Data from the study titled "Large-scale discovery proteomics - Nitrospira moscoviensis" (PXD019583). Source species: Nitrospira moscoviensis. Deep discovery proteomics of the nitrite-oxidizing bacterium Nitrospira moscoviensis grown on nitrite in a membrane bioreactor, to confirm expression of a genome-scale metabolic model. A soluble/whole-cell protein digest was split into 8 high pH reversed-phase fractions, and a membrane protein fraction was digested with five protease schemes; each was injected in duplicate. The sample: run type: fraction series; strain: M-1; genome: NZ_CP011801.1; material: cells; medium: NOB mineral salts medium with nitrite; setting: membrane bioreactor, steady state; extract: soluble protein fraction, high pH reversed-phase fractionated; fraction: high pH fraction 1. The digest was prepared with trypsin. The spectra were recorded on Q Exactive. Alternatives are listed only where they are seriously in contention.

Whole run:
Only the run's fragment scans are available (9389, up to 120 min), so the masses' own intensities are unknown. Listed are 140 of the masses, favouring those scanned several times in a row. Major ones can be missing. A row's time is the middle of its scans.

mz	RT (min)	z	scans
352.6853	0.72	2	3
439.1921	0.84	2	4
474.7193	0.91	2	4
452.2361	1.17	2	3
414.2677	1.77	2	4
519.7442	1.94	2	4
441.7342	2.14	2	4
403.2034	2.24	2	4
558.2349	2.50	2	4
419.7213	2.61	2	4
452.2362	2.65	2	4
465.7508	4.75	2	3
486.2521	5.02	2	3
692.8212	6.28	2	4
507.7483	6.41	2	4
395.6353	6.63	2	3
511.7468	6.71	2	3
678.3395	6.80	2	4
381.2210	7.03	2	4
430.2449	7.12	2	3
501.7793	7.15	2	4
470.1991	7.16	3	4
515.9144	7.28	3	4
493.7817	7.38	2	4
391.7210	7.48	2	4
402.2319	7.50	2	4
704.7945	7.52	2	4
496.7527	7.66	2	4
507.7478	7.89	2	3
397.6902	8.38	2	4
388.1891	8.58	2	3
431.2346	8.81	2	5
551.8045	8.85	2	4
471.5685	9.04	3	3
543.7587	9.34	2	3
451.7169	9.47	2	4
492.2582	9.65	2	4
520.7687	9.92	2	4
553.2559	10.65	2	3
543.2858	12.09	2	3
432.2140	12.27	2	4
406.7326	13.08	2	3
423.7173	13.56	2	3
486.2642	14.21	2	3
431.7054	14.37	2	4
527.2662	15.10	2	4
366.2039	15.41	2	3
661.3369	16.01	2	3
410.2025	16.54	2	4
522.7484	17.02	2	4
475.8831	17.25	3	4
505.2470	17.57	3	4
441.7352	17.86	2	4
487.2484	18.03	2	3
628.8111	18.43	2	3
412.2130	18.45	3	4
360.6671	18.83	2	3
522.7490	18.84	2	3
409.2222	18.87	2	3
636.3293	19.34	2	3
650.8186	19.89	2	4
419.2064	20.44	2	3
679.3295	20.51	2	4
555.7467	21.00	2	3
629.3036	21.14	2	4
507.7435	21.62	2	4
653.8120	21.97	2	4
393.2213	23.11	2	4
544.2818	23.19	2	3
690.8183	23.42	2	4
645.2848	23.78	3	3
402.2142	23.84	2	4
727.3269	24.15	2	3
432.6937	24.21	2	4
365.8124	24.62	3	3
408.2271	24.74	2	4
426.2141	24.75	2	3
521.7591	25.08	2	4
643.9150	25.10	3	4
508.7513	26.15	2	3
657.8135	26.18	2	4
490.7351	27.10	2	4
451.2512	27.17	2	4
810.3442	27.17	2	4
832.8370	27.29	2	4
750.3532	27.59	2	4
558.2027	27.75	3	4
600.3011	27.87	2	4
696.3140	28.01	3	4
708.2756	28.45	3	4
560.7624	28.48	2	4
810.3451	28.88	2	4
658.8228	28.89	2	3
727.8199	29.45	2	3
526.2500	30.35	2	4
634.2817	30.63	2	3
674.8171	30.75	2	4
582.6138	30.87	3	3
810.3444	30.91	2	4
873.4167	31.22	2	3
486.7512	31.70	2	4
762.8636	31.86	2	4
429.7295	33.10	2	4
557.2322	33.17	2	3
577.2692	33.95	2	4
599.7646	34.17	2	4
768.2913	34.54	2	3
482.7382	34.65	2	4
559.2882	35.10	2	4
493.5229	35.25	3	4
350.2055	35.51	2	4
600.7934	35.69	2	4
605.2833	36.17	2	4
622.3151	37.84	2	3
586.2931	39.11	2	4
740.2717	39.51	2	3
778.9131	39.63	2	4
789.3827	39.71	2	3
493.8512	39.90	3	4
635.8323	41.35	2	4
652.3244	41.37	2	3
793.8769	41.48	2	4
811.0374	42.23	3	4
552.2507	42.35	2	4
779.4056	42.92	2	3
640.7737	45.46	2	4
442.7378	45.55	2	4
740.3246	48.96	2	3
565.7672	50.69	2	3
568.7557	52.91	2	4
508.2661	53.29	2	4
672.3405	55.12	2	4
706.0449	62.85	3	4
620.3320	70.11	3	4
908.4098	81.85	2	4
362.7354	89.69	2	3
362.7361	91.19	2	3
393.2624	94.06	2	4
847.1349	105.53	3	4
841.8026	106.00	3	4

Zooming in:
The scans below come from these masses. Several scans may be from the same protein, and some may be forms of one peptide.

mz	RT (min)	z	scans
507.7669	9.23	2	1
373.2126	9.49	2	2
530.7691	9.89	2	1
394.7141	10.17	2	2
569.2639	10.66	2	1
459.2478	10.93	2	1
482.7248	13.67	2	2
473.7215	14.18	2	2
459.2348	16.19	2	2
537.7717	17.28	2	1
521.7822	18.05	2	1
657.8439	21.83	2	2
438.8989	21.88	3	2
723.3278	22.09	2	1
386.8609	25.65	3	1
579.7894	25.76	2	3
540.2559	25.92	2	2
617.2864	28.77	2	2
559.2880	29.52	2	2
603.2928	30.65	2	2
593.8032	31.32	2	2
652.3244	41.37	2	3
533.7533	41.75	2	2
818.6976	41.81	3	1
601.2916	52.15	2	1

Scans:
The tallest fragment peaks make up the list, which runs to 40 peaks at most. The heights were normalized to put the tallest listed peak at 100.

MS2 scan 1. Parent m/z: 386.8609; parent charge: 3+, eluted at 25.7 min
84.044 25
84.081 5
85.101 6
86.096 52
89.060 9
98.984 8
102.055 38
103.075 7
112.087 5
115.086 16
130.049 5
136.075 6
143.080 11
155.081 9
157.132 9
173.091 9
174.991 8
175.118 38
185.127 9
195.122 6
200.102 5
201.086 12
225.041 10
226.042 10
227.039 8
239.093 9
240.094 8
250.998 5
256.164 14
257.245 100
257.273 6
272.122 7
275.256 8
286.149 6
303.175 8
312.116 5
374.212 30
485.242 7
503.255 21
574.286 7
What each peak is:
y(1) +R	175.118
y(2) +Q	303.175
y(3) +A	374.212
y(4) +E	503.255
y(5) +A	574.286
b(2) +AA	143.080
b(3) +L	256.164
y(2)-NH3	286.149
y(4)-H2O	485.242
a(2)	115.086
int AEA	272.122
Imm-E-H2O	84.044
Imm-L/I	86.096
Imm-E	102.055
Imm-R-NH3	112.087
Peptide matches:
1. AALAEEAEAQR (99%)
Source protein: Transcription termination/antitermination protein NusA (nusA, A0A0K2GIS2)

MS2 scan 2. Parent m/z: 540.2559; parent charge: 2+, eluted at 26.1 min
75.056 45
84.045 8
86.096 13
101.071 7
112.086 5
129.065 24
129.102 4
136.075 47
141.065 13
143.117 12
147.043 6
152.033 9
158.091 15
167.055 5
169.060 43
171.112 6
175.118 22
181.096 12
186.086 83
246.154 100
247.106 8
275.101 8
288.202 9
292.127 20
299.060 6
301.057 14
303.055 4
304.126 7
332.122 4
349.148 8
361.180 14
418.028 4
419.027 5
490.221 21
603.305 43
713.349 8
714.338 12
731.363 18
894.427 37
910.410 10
What each peak is:
y(1) +R	175.118
y(2) +A	246.154
y(3) +D	361.180
y(4) +E	490.221
y(5) +L	603.305
y(6) +Q	731.363
y(7) +Y	894.427
b(2) +GQ	186.086
b(3) +Y	349.148
y(6)-H2O	713.349
y(6)-NH3	714.338
b(2)-NH3	169.060
b(3)-NH3	332.122
a(2)	158.091
int QY	292.127
Imm-E-H2O	84.045
Imm-L/I	86.096
Imm-Q	101.071
Imm-R-NH3	112.086
Imm-Y	136.075
Peptide matches:
1. GQYQLEDAR (99%)
Source protein: Uncharacterized protein (NITMOv2_1981, A0A0K2GBS0)

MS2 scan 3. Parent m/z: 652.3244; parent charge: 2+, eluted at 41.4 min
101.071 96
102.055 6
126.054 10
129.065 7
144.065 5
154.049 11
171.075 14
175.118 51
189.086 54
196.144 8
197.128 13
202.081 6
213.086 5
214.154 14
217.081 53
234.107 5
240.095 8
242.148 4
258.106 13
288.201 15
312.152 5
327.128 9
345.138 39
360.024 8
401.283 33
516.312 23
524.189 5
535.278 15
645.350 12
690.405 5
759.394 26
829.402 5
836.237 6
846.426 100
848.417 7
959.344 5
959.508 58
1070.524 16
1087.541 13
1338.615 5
What each peak is:
y(1) +R	175.118
y(2) +I	288.201
y(3) +L	401.283
y(4) +D	516.312
y(5) +E	645.350
y(6) +N	759.394
y(7) +S	846.426
y(8) +L	959.508
b(2) +SE	217.081
b(3) +Q	345.138
y(7)-NH3	829.402
y(9)-H2O++	535.278
b(3)-H2O	327.128
a(2)	189.086
int SN	202.081
int QL-CO	214.154
int EQ-H2O	240.095
int QL	242.148
int EQ	258.106
Imm-Q	101.071
Imm-E	102.055
Peptide matches:
1. SEQLSNEDLIR (99%)
Source protein: Methionine synthase (metH, A0A0K2GCU2)

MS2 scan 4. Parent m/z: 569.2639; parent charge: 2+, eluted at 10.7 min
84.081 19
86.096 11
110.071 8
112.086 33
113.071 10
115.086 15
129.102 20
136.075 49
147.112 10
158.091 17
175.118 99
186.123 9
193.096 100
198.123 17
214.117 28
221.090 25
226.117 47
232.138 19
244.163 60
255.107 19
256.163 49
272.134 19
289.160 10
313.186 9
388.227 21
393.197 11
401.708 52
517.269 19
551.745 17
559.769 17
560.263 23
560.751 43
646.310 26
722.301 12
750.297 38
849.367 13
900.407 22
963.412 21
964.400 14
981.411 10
What each peak is:
y(1) +R	175.118
y(2) +N	289.160
y(3) +V	388.227
y(4) +E	517.269
y(5) +E	646.310
y(6)++ +R	401.708
b(2) +GY	221.090
b(6)	750.297
b(7) +V	849.367
b(8) +N	963.412
y(1)-NH3	158.091
y(2)-NH3	272.134
y(6)-NH3++	393.197
y(7)-NH3	900.407
a(2)	193.096
a(6)	722.301
parent-H2O++	560.263
parent-NH3++	560.751
int VN-CO	186.123
int VN	214.117
Imm-R-NH3	112.086
Imm-Y	136.075
Peptide matches:
1. GYDREEVNR (99%)
Source protein: Putative Cell division protein DivIVA (NITMOv2_0633, A0A0K2G888)

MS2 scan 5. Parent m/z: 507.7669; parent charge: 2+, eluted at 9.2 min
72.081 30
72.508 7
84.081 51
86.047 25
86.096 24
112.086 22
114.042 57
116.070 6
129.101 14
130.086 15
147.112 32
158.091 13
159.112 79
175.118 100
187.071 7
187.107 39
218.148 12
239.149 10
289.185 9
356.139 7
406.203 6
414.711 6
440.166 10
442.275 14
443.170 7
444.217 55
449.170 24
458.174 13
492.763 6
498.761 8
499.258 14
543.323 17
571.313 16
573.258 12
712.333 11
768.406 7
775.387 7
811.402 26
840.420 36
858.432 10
What each peak is:
y(1) +R	175.118
y(4) +PGD	444.217
y(5) +E	573.258
b(2) +SV	187.107
b(4) +VR	442.275
b(5) +E	571.313
b(8) +PGD	840.420
y(1)-NH3	158.091
y(6)-NH3	712.333
y(7)-NH3	811.402
y(7)-NH3++	406.203
a(2)	159.112
a(5)	543.323
parent-H2O++	498.761
parent-NH3++	499.258
Imm-V	72.081
Imm-R-NH3	112.086
Peptide matches:
1. SVVREPGDR (98%)
Source protein: Transcription termination/antitermination protein NusA (nusA, A0A0K2GIS2)

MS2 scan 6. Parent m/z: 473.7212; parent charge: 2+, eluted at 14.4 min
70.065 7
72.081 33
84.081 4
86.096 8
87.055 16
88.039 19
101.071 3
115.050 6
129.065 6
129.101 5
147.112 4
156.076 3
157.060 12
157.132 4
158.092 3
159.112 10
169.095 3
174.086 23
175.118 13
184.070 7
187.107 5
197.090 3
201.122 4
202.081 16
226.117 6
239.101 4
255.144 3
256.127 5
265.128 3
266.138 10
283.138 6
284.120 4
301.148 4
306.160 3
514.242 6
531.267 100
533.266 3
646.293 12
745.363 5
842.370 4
What each peak is:
y(1) +R	175.118
y(2) +M	306.160
y(4) +PQ	531.267
y(4)++	266.138
y(5) +D	646.293
y(6) +V	745.363
b(2) +NS	202.081
b(3) +V	301.148
y(1)-NH3	158.092
y(4)-NH3	514.242
b(2)-H2O	184.070
b(3)-H2O	283.138
b(3)-NH3	284.120
a(1)	87.055
a(2)	174.086
int SV-CO	159.112
int SV-H2O	169.095
int SV	187.107
int PQ	226.117
Imm-P	70.065
Imm-V	72.081
Imm-D	88.039
Imm-Q	101.071
Peptide matches:
1. NSVDPQMR (99%)
Source protein: Sec-independent protein translocase protein TatA (tatA, A0A0K2G6Z2)

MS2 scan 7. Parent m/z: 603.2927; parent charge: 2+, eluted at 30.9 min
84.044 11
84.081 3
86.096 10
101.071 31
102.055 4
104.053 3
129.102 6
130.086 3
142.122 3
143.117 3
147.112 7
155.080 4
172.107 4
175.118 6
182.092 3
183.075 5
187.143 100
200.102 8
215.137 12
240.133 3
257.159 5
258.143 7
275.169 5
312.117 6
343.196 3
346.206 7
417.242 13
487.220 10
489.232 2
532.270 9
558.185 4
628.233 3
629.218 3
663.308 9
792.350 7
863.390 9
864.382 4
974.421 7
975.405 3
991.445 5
What each peak is:
y(1) +K	147.112
y(2) +Q	275.169
y(3) +A	346.206
y(4) +A	417.242
y(5) +D	532.270
y(6) +M	663.308
y(7) +E	792.350
y(8) +A	863.390
y(9) +Q	991.445
b(2) +TI	215.137
b(3) +Q	343.196
y(1)-H2O	129.102
y(1)-NH3	130.086
y(2)-H2O	257.159
y(2)-NH3	258.143
y(9)-NH3	974.421
y(9)-H2O++	487.220
a(2)	187.143
int QA-CO	172.107
int QA	200.102
Imm-E-H2O	84.044
Imm-K-NH3	84.081
Imm-L/I	86.096
Imm-Q	101.071
Imm-E	102.055
Imm-M	104.053
Peptide matches:
1. TIQAEMDAAQK (99%)
Source protein: Sec-independent protein translocase protein TatA (tatA, A0A0K2G6Z2)

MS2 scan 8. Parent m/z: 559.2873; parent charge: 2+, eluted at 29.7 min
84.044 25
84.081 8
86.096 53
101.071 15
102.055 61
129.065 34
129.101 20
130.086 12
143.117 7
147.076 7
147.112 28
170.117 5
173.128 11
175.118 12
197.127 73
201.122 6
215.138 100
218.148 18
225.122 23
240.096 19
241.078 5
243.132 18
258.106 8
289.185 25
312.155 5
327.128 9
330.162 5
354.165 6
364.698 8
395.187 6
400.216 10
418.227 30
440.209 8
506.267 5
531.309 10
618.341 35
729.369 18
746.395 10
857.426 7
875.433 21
What each peak is:
y(1) +K	147.112
y(2) +A	218.148
y(3) +A	289.185
y(4) +E	418.227
y(5) +I	531.309
y(6) +S	618.341
y(7) +Q	746.395
y(8) +E	875.433
b(2) +EI	243.132
y(1)-H2O	129.101
y(1)-NH3	130.086
y(2)-NH3	201.122
y(4)-H2O	400.216
y(7)-NH3	729.369
y(7)-H2O++	364.698
y(8)-H2O	857.426
b(2)-H2O	225.122
b(3)-H2O	354.165
a(1)	102.055
a(2)	215.138
int EQ-H2O	240.096
int EQ	258.106
int SIE-H2O	312.155
int SIE	330.162
Imm-E-H2O	84.044
Imm-K-NH3	84.081
Imm-L/I	86.096
Imm-Q	101.071
Peptide matches:
1. EIEQSIEAAK (99%)
Source protein: Sec-independent protein translocase protein TatA (tatA, A0A0K2G6Z2)

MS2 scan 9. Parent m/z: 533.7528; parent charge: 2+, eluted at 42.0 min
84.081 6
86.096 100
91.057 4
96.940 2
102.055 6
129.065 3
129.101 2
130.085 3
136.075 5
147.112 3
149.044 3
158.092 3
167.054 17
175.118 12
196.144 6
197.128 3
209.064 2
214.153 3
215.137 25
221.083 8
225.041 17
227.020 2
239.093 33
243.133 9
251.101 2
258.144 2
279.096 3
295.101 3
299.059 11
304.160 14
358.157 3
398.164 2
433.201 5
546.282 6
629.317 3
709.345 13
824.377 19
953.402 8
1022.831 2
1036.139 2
What each peak is:
y(1) +R	175.118
y(2) +E	304.160
y(3) +E	433.201
y(4) +L	546.282
y(5) +Y	709.345
y(6) +D	824.377
y(7) +E	953.402
b(2) +IE	243.133
b(3) +D	358.157
y(1)-NH3	158.092
a(2)	215.137
int DY-CO	251.101
int DY	279.096
Imm-L/I	86.096
Imm-E	102.055
Imm-Y	136.075
Peptide matches:
1. IEDYLEER (99%)
Source protein: Putative Response regulator, CheY-like (NITMOv2_2130, A0A0K2GD68)

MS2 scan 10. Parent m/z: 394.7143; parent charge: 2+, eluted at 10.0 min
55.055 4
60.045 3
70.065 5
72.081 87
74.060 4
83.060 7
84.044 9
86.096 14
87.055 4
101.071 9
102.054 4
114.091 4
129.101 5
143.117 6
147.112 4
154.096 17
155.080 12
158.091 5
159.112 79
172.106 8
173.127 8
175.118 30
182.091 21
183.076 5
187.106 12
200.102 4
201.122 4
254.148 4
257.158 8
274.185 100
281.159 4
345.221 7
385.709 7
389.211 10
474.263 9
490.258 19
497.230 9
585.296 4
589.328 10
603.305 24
What each peak is:
y(1) +R	175.118
y(2) +V	274.185
y(3) +D	389.211
y(4) +T	490.258
y(5) +V	589.328
b(2) +QA	200.102
y(1)-NH3	158.091
y(2)-NH3	257.158
b(2)-H2O	182.091
b(2)-NH3	183.076
b(3)-H2O	281.159
b(5)-H2O	497.230
a(1)	101.071
a(2)	172.106
parent-H2O++	385.709
int VT-CO	173.127
int VT	201.122
Imm-V	72.081
Imm-T	74.060
Imm-Q-NH3	84.044
Peptide matches:
1. QAVTDVR (99%)
Source protein: Sec-independent protein translocase protein TatA (tatA, A0A0K2G6Z2)

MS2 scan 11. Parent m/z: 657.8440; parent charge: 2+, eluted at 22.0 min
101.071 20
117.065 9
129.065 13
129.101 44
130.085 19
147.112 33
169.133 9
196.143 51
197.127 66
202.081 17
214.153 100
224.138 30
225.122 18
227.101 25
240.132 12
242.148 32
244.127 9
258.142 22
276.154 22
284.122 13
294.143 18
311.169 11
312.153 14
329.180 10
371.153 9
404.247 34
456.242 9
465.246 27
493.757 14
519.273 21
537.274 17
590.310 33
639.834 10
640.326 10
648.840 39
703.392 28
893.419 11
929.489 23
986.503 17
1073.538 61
What each peak is:
y(1) +K	147.112
y(2) +E	276.154
y(3) +K	404.247
y(4) +D	519.273
y(5) +A	590.310
y(6) +L	703.392
y(8) +PE	929.489
y(8)++	465.246
y(9) +G	986.503
y(9)++	493.757
y(10) +S	1073.538
y(10)++	537.274
b(2) +QL	242.148
b(3) +S	329.180
y(1)-H2O	129.101
y(1)-NH3	130.085
y(2)-H2O	258.142
y(8)-H2O++	456.242
b(2)-H2O	224.138
b(2)-NH3	225.122
b(3)-H2O	311.169
b(3)-NH3	312.153
a(1)	101.071
a(2)	214.153
parent-H2O++	648.840
int PE	227.101
int DK	244.127
int GPE	284.122
int SGPE	371.153
Peptide matches:
1. QLSGPELADKEK (99%)
Source protein: Large ribosomal subunit protein uL29 (rpmC, A0A0K2GAK8)

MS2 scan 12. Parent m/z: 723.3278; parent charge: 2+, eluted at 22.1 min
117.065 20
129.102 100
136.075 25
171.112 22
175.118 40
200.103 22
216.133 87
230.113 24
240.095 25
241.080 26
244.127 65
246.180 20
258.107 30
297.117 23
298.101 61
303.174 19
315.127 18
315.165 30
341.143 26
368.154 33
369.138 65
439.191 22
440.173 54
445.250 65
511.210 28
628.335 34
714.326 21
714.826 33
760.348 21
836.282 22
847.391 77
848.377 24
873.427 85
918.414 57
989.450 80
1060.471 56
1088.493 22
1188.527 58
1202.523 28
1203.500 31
What each peak is:
y(1) +R	175.118
y(2) +Q	303.174
y(4) +AA	445.250
y(7) +AED	760.348
y(8) +S	847.391
y(9) +A	918.414
y(10) +A	989.450
y(11) +A	1060.471
y(13) +GA	1188.527
b(2) +QE	258.107
b(3) +G	315.127
b(2)-H2O	240.095
b(2)-NH3	241.080
b(3)-H2O	297.117
b(3)-NH3	298.101
b(4)-H2O	368.154
b(4)-NH3	369.138
b(5)-H2O	439.191
b(5)-NH3	440.173
b(6)-NH3	511.210
a(2)	230.113
parent-H2O++	714.326
parent-NH3++	714.826
int AQ	200.103
Peptide matches:
1. QEGAAAASAEDAAQR (99%)
Source protein: Nitrogen regulation protein B (NITMOv2_3971, A0A0K2GHC1)

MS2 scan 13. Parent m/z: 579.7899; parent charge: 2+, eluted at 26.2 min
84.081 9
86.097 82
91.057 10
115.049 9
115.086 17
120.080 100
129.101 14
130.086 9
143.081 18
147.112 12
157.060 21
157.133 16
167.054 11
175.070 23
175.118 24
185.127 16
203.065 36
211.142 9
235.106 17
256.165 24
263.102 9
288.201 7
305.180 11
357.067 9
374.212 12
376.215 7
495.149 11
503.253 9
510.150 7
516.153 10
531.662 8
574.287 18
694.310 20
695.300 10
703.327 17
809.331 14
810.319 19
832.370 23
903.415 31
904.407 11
Same neutral mass as scan 1, at another charge. Recurring here: scan 1's b(2), b(3), y(1), y(3), y(4) and y(5).
What each peak is:
y(1) +R	175.118
y(3) +AQ	374.212
y(4) +E	503.253
y(5) +A	574.287
y(6) +E	703.327
y(7) +E	832.370
y(8) +A	903.415
b(2) +AA	143.081
b(3) +L	256.165
a(2)	115.086
Imm-L/I	86.097
Peptide matches:
1. AALAEEAEAQR (99%)
Source protein: Transcription termination/antitermination protein NusA (nusA, A0A0K2GIS2)

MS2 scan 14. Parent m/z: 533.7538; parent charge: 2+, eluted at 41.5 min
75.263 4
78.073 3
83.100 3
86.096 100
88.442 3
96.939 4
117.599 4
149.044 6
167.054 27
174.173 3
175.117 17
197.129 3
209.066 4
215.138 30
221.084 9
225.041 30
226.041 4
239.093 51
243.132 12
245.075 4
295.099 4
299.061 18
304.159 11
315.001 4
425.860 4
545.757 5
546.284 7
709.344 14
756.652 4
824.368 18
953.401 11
Same precursor as scan 9 and at about the same time. Shared peaks include scan 9's b(2), y(1), y(2), y(4), y(5) and y(6).
What each peak is:
y(1) +R	175.117
y(2) +E	304.159
y(4) +LE	546.284
y(5) +Y	709.344
y(6) +D	824.368
b(2) +IE	243.132
a(2)	215.138
int ED	245.075
Imm-L/I	86.096
Peptide matches:
1. IEDYLEER (99%)
Source protein: Putative Response regulator, CheY-like (NITMOv2_2130, A0A0K2GD68)

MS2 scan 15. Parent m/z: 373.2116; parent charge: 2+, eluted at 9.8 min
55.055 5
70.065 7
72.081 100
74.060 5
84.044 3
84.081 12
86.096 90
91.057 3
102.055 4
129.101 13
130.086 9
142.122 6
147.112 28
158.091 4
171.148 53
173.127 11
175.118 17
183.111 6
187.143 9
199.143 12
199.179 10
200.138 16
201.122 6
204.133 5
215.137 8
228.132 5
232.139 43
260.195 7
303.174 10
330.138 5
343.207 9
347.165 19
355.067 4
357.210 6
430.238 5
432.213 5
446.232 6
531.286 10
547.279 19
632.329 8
What each peak is:
y(1) +R	175.118
y(2) +G	232.139
y(3) +N(deam)	347.165
y(4) +V	446.232
y(5) +T	547.279
b(2) +VV	199.143
y(1)-NH3	158.091
y(3)-NH3	330.138
a(2)	171.148
int VT-CO	173.127
int VT-H2O	183.111
int VT	201.122
Imm-V	72.081
Imm-T	74.060
Peptide matches:
1. VVTVN(deam)GR (98%)
Source protein: Putative 2Fe-2S ferredoxin (NITMOv2_4488, A0A0K2GJR2)

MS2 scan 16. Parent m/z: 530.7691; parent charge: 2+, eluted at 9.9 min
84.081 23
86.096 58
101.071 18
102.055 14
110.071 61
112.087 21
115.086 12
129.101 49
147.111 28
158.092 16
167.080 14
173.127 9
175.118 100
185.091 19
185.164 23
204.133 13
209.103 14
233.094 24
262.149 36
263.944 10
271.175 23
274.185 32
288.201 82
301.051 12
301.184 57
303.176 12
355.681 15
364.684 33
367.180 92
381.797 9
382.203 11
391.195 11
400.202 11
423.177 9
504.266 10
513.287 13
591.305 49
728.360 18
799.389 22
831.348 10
What each peak is:
y(1) +R	175.118
y(2) +S	262.149
y(3) +E	391.195
y(6)++ +ARD	367.180
b(7)	799.389
b(7)++	400.202
y(1)-NH3	158.092
y(7)-NH3	831.348
a(2)	185.164
Imm-L/I	86.096
Imm-E	102.055
Imm-R-NH3	112.087
Peptide matches:
1. VLDARDESR (50%)
2. something else (50%)
Source protein: Glycosyl transferase, family 2 (NITMOv2_4432, A0A0K2GJK4), if the peptide is right

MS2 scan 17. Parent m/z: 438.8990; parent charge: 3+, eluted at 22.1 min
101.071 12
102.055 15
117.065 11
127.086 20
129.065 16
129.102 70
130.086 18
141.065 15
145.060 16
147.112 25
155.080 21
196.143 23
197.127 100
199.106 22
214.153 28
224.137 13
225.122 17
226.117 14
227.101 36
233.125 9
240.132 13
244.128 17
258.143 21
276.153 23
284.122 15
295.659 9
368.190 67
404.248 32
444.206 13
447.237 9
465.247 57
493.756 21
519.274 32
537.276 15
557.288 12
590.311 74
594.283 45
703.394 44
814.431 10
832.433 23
Same neutral mass as scan 11, at another charge and at about the same time. Shared peaks include that scan's y(2), y(3), y(4), y(5), y(6), y(8)++, y(9)++ and y(10)++.
What each peak is:
y(1) +K	147.112
y(2) +E	276.153
y(3) +K	404.248
y(4) +D	519.274
y(5) +A	590.311
y(5)++	295.659
y(6) +L	703.394
y(7) +E	832.433
y(8)++ +P	465.247
y(9)++ +G	493.756
y(10)++ +S	537.276
y(1)-H2O	129.102
y(1)-NH3	130.086
y(2)-H2O	258.143
y(7)-H2O	814.431
b(2)-H2O	224.137
b(2)-NH3	225.122
b(4)-H2O	368.190
b(6)-H2O	594.283
a(1)	101.071
a(2)	214.153
int SG-CO	117.065
int GP-CO	127.086
int SG	145.060
int GP	155.080
int PE-CO	199.106
int PE	227.101
int DK	244.128
int GPE	284.122
int ADKE	444.206
Imm-E	102.055
Peptide matches:
1. QLSGPELADKEK (99%)
Source protein: Large ribosomal subunit protein uL29 (rpmC, A0A0K2GAK8)

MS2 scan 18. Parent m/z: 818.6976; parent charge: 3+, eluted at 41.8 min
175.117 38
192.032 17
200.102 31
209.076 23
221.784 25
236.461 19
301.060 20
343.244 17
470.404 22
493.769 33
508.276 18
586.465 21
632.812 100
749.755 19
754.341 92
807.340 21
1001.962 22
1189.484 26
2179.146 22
What each peak is: none
Peptide matches: none found

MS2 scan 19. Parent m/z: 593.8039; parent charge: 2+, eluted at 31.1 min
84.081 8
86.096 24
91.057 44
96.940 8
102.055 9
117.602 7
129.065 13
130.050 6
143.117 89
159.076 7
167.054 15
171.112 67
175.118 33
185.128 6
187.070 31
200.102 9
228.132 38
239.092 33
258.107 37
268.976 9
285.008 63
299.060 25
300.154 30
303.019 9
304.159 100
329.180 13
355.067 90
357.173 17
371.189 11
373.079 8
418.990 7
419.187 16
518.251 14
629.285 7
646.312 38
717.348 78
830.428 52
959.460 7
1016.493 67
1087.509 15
What each peak is:
y(1) +R	175.118
y(2) +E	304.159
y(3) +D	419.187
y(4) +V	518.251
y(5) +Q	646.312
y(6) +A	717.348
y(7) +L	830.428
y(9) +GE	1016.493
b(2) +VA	171.112
b(3) +G	228.132
b(4) +E	357.173
y(5)-NH3	629.285
a(2)	143.117
a(4)	329.180
int AG	129.065
int GE-CO	159.076
int LA	185.128
int GE	187.070
int AQ	200.102
int AGE	258.107
int GEL	300.154
int AGEL	371.189
Imm-L/I	86.096
Imm-E	102.055
Peptide matches:
1. VAGELAQVDER (99%)
Source protein: Ribosome maturation factor RimP (yhbC, A0A0K2GJ05)

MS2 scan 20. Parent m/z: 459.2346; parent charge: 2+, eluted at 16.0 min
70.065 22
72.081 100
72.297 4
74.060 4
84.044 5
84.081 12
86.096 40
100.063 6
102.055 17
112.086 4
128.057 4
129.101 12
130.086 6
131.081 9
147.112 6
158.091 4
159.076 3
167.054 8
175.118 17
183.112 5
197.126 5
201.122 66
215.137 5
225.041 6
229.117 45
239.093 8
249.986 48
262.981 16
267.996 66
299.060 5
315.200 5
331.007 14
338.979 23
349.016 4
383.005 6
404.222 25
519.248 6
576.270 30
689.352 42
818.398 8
What each peak is:
y(1) +R	175.118
y(3) +TQ	404.222
y(4) +D	519.248
y(5) +G	576.270
y(6) +L	689.352
y(7) +E	818.398
b(2) +VE	229.117
y(1)-NH3	158.091
a(2)	201.122
Imm-V	72.081
Imm-T	74.060
Imm-E-H2O	84.044
Imm-L/I	86.096
Imm-E	102.055
Imm-R-NH3	112.086
Peptide matches:
1. VELGDTQR (99%)
Source protein: Putative Cell division protein DivIVA (NITMOv2_0633, A0A0K2G888)

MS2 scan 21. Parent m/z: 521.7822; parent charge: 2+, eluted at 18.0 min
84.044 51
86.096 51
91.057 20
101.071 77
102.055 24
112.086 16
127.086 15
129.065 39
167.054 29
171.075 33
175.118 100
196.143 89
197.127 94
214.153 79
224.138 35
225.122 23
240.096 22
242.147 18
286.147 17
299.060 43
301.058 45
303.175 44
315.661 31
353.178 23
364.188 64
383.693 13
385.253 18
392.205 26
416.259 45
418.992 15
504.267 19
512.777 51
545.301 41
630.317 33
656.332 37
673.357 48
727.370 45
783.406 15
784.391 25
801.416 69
What each peak is:
y(1) +R	175.118
y(2) +Q	303.175
y(3) +I	416.259
y(4) +E	545.301
y(5) +Q	673.357
y(6) +Q	801.416
b(2) +QI	242.147
y(2)-NH3	286.147
y(5)-NH3	656.332
y(6)-H2O	783.406
y(6)-NH3	784.391
y(6)-H2O++	392.205
b(2)-H2O	224.138
b(2)-NH3	225.122
b(3)-NH3	353.178
a(1)	101.071
a(2)	214.153
parent-H2O++	512.777
Imm-E-H2O	84.044
Imm-L/I	86.096
Imm-E	102.055
Imm-R-NH3	112.086
Peptide matches:
1. QIQQEIQR (99%)
Source protein: Uncharacterized protein (NITMOv2_1981, A0A0K2GBS0)

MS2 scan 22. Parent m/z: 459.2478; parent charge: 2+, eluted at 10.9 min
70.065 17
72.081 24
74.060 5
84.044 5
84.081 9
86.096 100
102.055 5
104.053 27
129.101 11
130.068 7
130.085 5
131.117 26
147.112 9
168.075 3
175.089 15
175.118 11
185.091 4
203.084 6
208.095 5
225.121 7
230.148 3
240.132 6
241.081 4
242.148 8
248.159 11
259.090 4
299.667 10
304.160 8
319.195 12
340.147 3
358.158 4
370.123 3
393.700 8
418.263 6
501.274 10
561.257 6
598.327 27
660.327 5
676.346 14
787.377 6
What each peak is:
y(1) +K	147.112
y(2) +T	248.159
y(3) +A	319.195
y(4) +V	418.263
y(6) +EE	676.346
b(2) +LQ	242.148
y(1)-H2O	129.101
y(1)-NH3	130.085
y(2)-H2O	230.148
y(7)-NH3	787.377
y(7)-H2O++	393.700
b(2)-NH3	225.121
int EE-H2O	241.081
int EE	259.090
int EEV-H2O	340.147
int EEV	358.158
Imm-V	72.081
Imm-T	74.060
Imm-E-H2O	84.044
Imm-K-NH3	84.081
Imm-L/I	86.096
Imm-E	102.055
Peptide matches:
1. LQEEVATK (99%)
Source protein: Ferric uptake regulation protein (fur, A0A0K2G8T7)

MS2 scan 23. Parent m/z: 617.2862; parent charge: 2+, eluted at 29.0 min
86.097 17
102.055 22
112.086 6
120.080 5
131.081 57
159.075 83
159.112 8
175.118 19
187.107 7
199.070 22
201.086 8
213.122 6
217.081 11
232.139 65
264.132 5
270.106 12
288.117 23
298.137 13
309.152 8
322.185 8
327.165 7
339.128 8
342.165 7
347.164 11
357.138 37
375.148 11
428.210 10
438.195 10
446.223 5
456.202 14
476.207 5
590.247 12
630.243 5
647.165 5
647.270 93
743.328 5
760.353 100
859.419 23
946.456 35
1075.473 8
What each peak is:
y(1) +R	175.118
y(2) +G	232.139
y(3) +D	347.164
y(4) +E	476.207
y(5) +N	590.247
y(6) +G	647.270
y(7) +L	760.353
y(8) +V	859.419
y(9) +S	946.456
b(2) +SA	159.075
b(3) +E	288.117
b(4) +S	375.148
y(6)-NH3	630.243
y(7)-NH3	743.328
b(3)-H2O	270.106
b(4)-H2O	357.138
b(5)-H2O	456.202
a(2)	131.081
int SV-CO	159.112
int SV	187.107
int ES-H2O	199.070
int AE	201.086
int ES	217.081
Imm-L/I	86.097
Imm-E	102.055
Imm-R-NH3	112.086
Peptide matches:
1. SAESVLGNEDGR (99%)
Source protein: Phosphoribosylformylglycinamidine synthase subunit PurQ (purQ, A0A0K2G9V6)

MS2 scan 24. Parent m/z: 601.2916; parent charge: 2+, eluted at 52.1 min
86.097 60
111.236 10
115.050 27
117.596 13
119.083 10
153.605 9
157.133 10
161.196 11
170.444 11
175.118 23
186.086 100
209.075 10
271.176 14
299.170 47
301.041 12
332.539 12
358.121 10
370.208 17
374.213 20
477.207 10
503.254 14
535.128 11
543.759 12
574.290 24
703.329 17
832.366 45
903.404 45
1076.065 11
Against scan 13, the neutral mass is about 43.00 Da heavier. The peaks in common include that scan's y(1), y(3), y(4), y(5), y(6), y(7) and y(8). Moved by the same mass: that scan's b(2) to 186.086, b(3) to 299.170.
What each peak is:
y(1) +R	175.118
y(3) +AQ	374.213
y(4) +E	503.254
y(5) +A	574.290
y(6) +E	703.329
y(7) +E	832.366
y(8) +A	903.404
b(1) +(carb)-A	115.050
b(2) +A	186.086
b(3) +L	299.170
b(4) +A	370.208
a(3)	271.176
Imm-L/I	86.097
Peptide matches:
1. (carb)-AALAEEAEAQR (90%)
Source protein: Transcription termination/antitermination protein NusA (nusA, A0A0K2GIS2)

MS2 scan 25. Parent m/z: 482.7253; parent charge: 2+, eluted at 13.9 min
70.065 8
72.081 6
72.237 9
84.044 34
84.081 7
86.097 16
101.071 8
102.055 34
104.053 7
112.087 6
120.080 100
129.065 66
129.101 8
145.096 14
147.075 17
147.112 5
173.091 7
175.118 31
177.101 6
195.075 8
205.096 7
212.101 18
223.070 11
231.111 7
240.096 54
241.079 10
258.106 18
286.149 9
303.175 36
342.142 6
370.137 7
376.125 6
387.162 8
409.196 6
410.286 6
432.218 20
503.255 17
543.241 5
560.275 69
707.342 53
What each peak is:
y(1) +R	175.118
y(2) +Q	303.175
y(3) +E	432.218
y(4) +A	503.255
y(5) +G	560.275
y(6) +F	707.342
b(2) +EQ	258.106
y(2)-NH3	286.149
y(7)-H2O++	409.196
b(2)-H2O	240.096
b(2)-NH3	241.079
b(3)-H2O	387.162
a(1)	102.055
int GA	129.065
int FG-CO	177.101
int FG	205.096
Imm-E-H2O	84.044
Imm-Q	101.071
Imm-R-NH3	112.087
Imm-F	120.080
Peptide matches:
1. EQFGAEQR (99%)
Source protein: Uncharacterized protein (NITMOv2_1145, A0A0K2G9C9)

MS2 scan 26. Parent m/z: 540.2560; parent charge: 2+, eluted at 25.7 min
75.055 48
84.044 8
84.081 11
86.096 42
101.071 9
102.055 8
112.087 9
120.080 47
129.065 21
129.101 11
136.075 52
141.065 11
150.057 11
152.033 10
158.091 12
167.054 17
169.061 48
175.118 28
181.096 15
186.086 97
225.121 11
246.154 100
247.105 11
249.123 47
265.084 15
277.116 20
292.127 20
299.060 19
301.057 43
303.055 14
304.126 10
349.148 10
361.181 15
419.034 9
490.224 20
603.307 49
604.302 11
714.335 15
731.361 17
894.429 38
Same precursor as scan 2 and at about the same time. The peaks in common include that scan's b(3), y(1), y(2), y(3), y(4), y(5), y(6) and y(7).
What each peak is:
y(1) +R	175.118
y(2) +A	246.154
y(3) +D	361.181
y(4) +E	490.224
y(5) +L	603.307
y(6) +Q	731.361
y(7) +Y	894.429
b(2) +GQ	186.086
b(3) +Y	349.148
y(6)-NH3	714.335
b(2)-NH3	169.061
a(2)	158.091
int QY	292.127
Imm-E-H2O	84.044
Imm-L/I	86.096
Imm-Q	101.071
Imm-E	102.055
Imm-R-NH3	112.087
Imm-Y	136.075
Peptide matches:
1. GQYQLEDAR (99%)
Source protein: Uncharacterized protein (NITMOv2_1981, A0A0K2GBS0)

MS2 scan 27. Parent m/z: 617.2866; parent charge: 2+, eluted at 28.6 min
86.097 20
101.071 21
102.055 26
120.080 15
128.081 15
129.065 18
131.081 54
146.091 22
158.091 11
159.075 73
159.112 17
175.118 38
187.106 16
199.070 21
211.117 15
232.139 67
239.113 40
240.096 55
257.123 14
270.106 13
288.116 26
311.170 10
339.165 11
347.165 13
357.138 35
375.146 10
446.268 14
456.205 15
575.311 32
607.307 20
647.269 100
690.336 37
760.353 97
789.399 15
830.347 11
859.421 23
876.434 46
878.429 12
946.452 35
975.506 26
The same precursor as scan 23 and at about the same time. Shared peaks include scan 23's b(4), y(1), y(2), y(3), y(6), y(7), y(8) and y(9).
What each peak is:
y(1) +R	175.118
y(2) +G	232.139
y(3) +D	347.165
y(6) +GNE	647.269
y(7) +L	760.353
y(8) +V	859.421
y(9) +S	946.452
b(2) +SA	159.075
b(3) +E	288.116
b(4) +S	375.146
y(1)-NH3	158.091
b(3)-H2O	270.106
b(4)-H2O	357.138
b(5)-H2O	456.205
a(2)	131.081
int SV-CO	159.112
int SV	187.106
Imm-L/I	86.097
Imm-E	102.055
Peptide matches:
1. SAESVLGNEDGR (99%)
Source protein: Phosphoribosylformylglycinamidine synthase subunit PurQ (purQ, A0A0K2G9V6)
Likely also present: QQVSVDEATVR/2 at m/z 616.31, with b(2) 257.123, y(4) 446.268, y(5) 575.311, y(6) 690.336, y(7) 789.399, y(8) 876.434, y(9) 975.506

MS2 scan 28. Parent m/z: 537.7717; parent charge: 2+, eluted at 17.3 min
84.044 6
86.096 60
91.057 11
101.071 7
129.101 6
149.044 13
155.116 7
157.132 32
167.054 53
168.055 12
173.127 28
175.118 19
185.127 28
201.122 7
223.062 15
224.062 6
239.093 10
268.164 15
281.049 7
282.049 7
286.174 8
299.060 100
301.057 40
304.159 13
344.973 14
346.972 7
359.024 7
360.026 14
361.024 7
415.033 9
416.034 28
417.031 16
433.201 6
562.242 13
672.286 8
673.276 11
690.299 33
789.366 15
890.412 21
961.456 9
What each peak is:
y(1) +R	175.118
y(2) +E	304.159
y(3) +E	433.201
y(4) +E	562.242
y(5) +Q	690.299
y(6) +V	789.366
y(7) +T	890.412
y(8) +A	961.456
b(2) +LA	185.127
b(3) +T	286.174
y(5)-H2O	672.286
y(5)-NH3	673.276
b(3)-H2O	268.164
a(2)	157.132
int TV-CO	173.127
int TV	201.122
Imm-E-H2O	84.044
Imm-L/I	86.096
Imm-Q	101.071
Peptide matches:
1. LATVQEEER (99%)
Source protein: Nitrogen regulation protein B (NITMOv2_3971, A0A0K2GHC1)

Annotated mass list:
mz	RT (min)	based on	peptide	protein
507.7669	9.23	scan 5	SVVREPGDR	nusA
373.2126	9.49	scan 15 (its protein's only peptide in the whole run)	VVTVN(deam)GR	Putative 2Fe-2S ferredoxin (A0A0K2GJR2) (rests on one peptide)
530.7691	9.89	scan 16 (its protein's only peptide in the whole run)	VLDARDESR (uncertain)	Glycosyl transferase, family 2 (A0A0K2GJK4), if the peptide is right (rests on one peptide)
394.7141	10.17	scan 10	QAVTDVR	tatA
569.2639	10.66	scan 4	GYDREEVNR	Putative Cell division protein DivIVA (A0A0K2G888)
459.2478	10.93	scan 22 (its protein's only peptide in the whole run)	LQEEVATK	fur (rests on one peptide)
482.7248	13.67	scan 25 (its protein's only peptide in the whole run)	EQFGAEQR	Uncharacterized protein (A0A0K2G9C9) (rests on one peptide)
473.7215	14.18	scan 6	NSVDPQMR	tatA
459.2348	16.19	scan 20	VELGDTQR	Putative Cell division protein DivIVA (A0A0K2G888)
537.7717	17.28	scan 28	LATVQEEER	Nitrogen regulation protein B (A0A0K2GHC1)
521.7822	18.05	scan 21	QIQQEIQR	Uncharacterized protein (A0A0K2GBS0)
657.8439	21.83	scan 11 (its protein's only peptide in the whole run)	QLSGPELADKEK	rpmC (rests on one peptide)
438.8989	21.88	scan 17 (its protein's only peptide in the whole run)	QLSGPELADKEK	rpmC (rests on one peptide)
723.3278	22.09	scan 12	QEGAAAASAEDAAQR	Nitrogen regulation protein B (A0A0K2GHC1)
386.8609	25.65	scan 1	AALAEEAEAQR	nusA
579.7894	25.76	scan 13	AALAEEAEAQR	nusA
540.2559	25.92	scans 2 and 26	GQYQLEDAR	Uncharacterized protein (A0A0K2GBS0)
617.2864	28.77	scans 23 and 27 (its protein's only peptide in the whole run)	SAESVLGNEDGR	purQ (rests on one peptide)
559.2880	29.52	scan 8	EIEQSIEAAK	tatA
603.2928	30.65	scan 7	TIQAEMDAAQK	tatA
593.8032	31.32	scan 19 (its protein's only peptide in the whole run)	VAGELAQVDER	yhbC (rests on one peptide)
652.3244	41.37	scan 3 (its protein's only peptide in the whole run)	SEQLSNEDLIR	metH (rests on one peptide)
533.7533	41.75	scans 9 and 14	IEDYLEER	Putative Response regulator, CheY-like (A0A0K2GD68)
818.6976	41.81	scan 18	unlabelled	-
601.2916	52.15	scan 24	(carb)-AALAEEAEAQR	nusA

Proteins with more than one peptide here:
- Scans 1, 5, 13 and 24: 2 peptides of Transcription termination/antitermination protein NusA (nusA, A0A0K2GIS2). These scans cover residues 224-232 and 356-366 of its 389 residues.
- Scans 2, 21 and 26: 2 peptides of Uncharacterized protein (NITMOv2_1981, A0A0K2GBS0). These scans cover residues 92-99 and 400-408 of its 419 residues.
- Scans 4 and 20: 2 peptides of Putative Cell division protein DivIVA (NITMOv2_0633, A0A0K2G888). These scans cover residues 23-31 and 113-120 of its 174 residues.
- Scans 6, 7, 8 and 10: 4 peptides of Sec-independent protein translocase protein TatA (tatA, A0A0K2G6Z2). These scans cover residues 224-259 of its 272 residues.
- Scans 12 and 28: 2 peptides of Nitrogen regulation protein B (NITMOv2_3971, A0A0K2GHC1). These scans cover residues 22-36 and 433-441 of its 652 residues.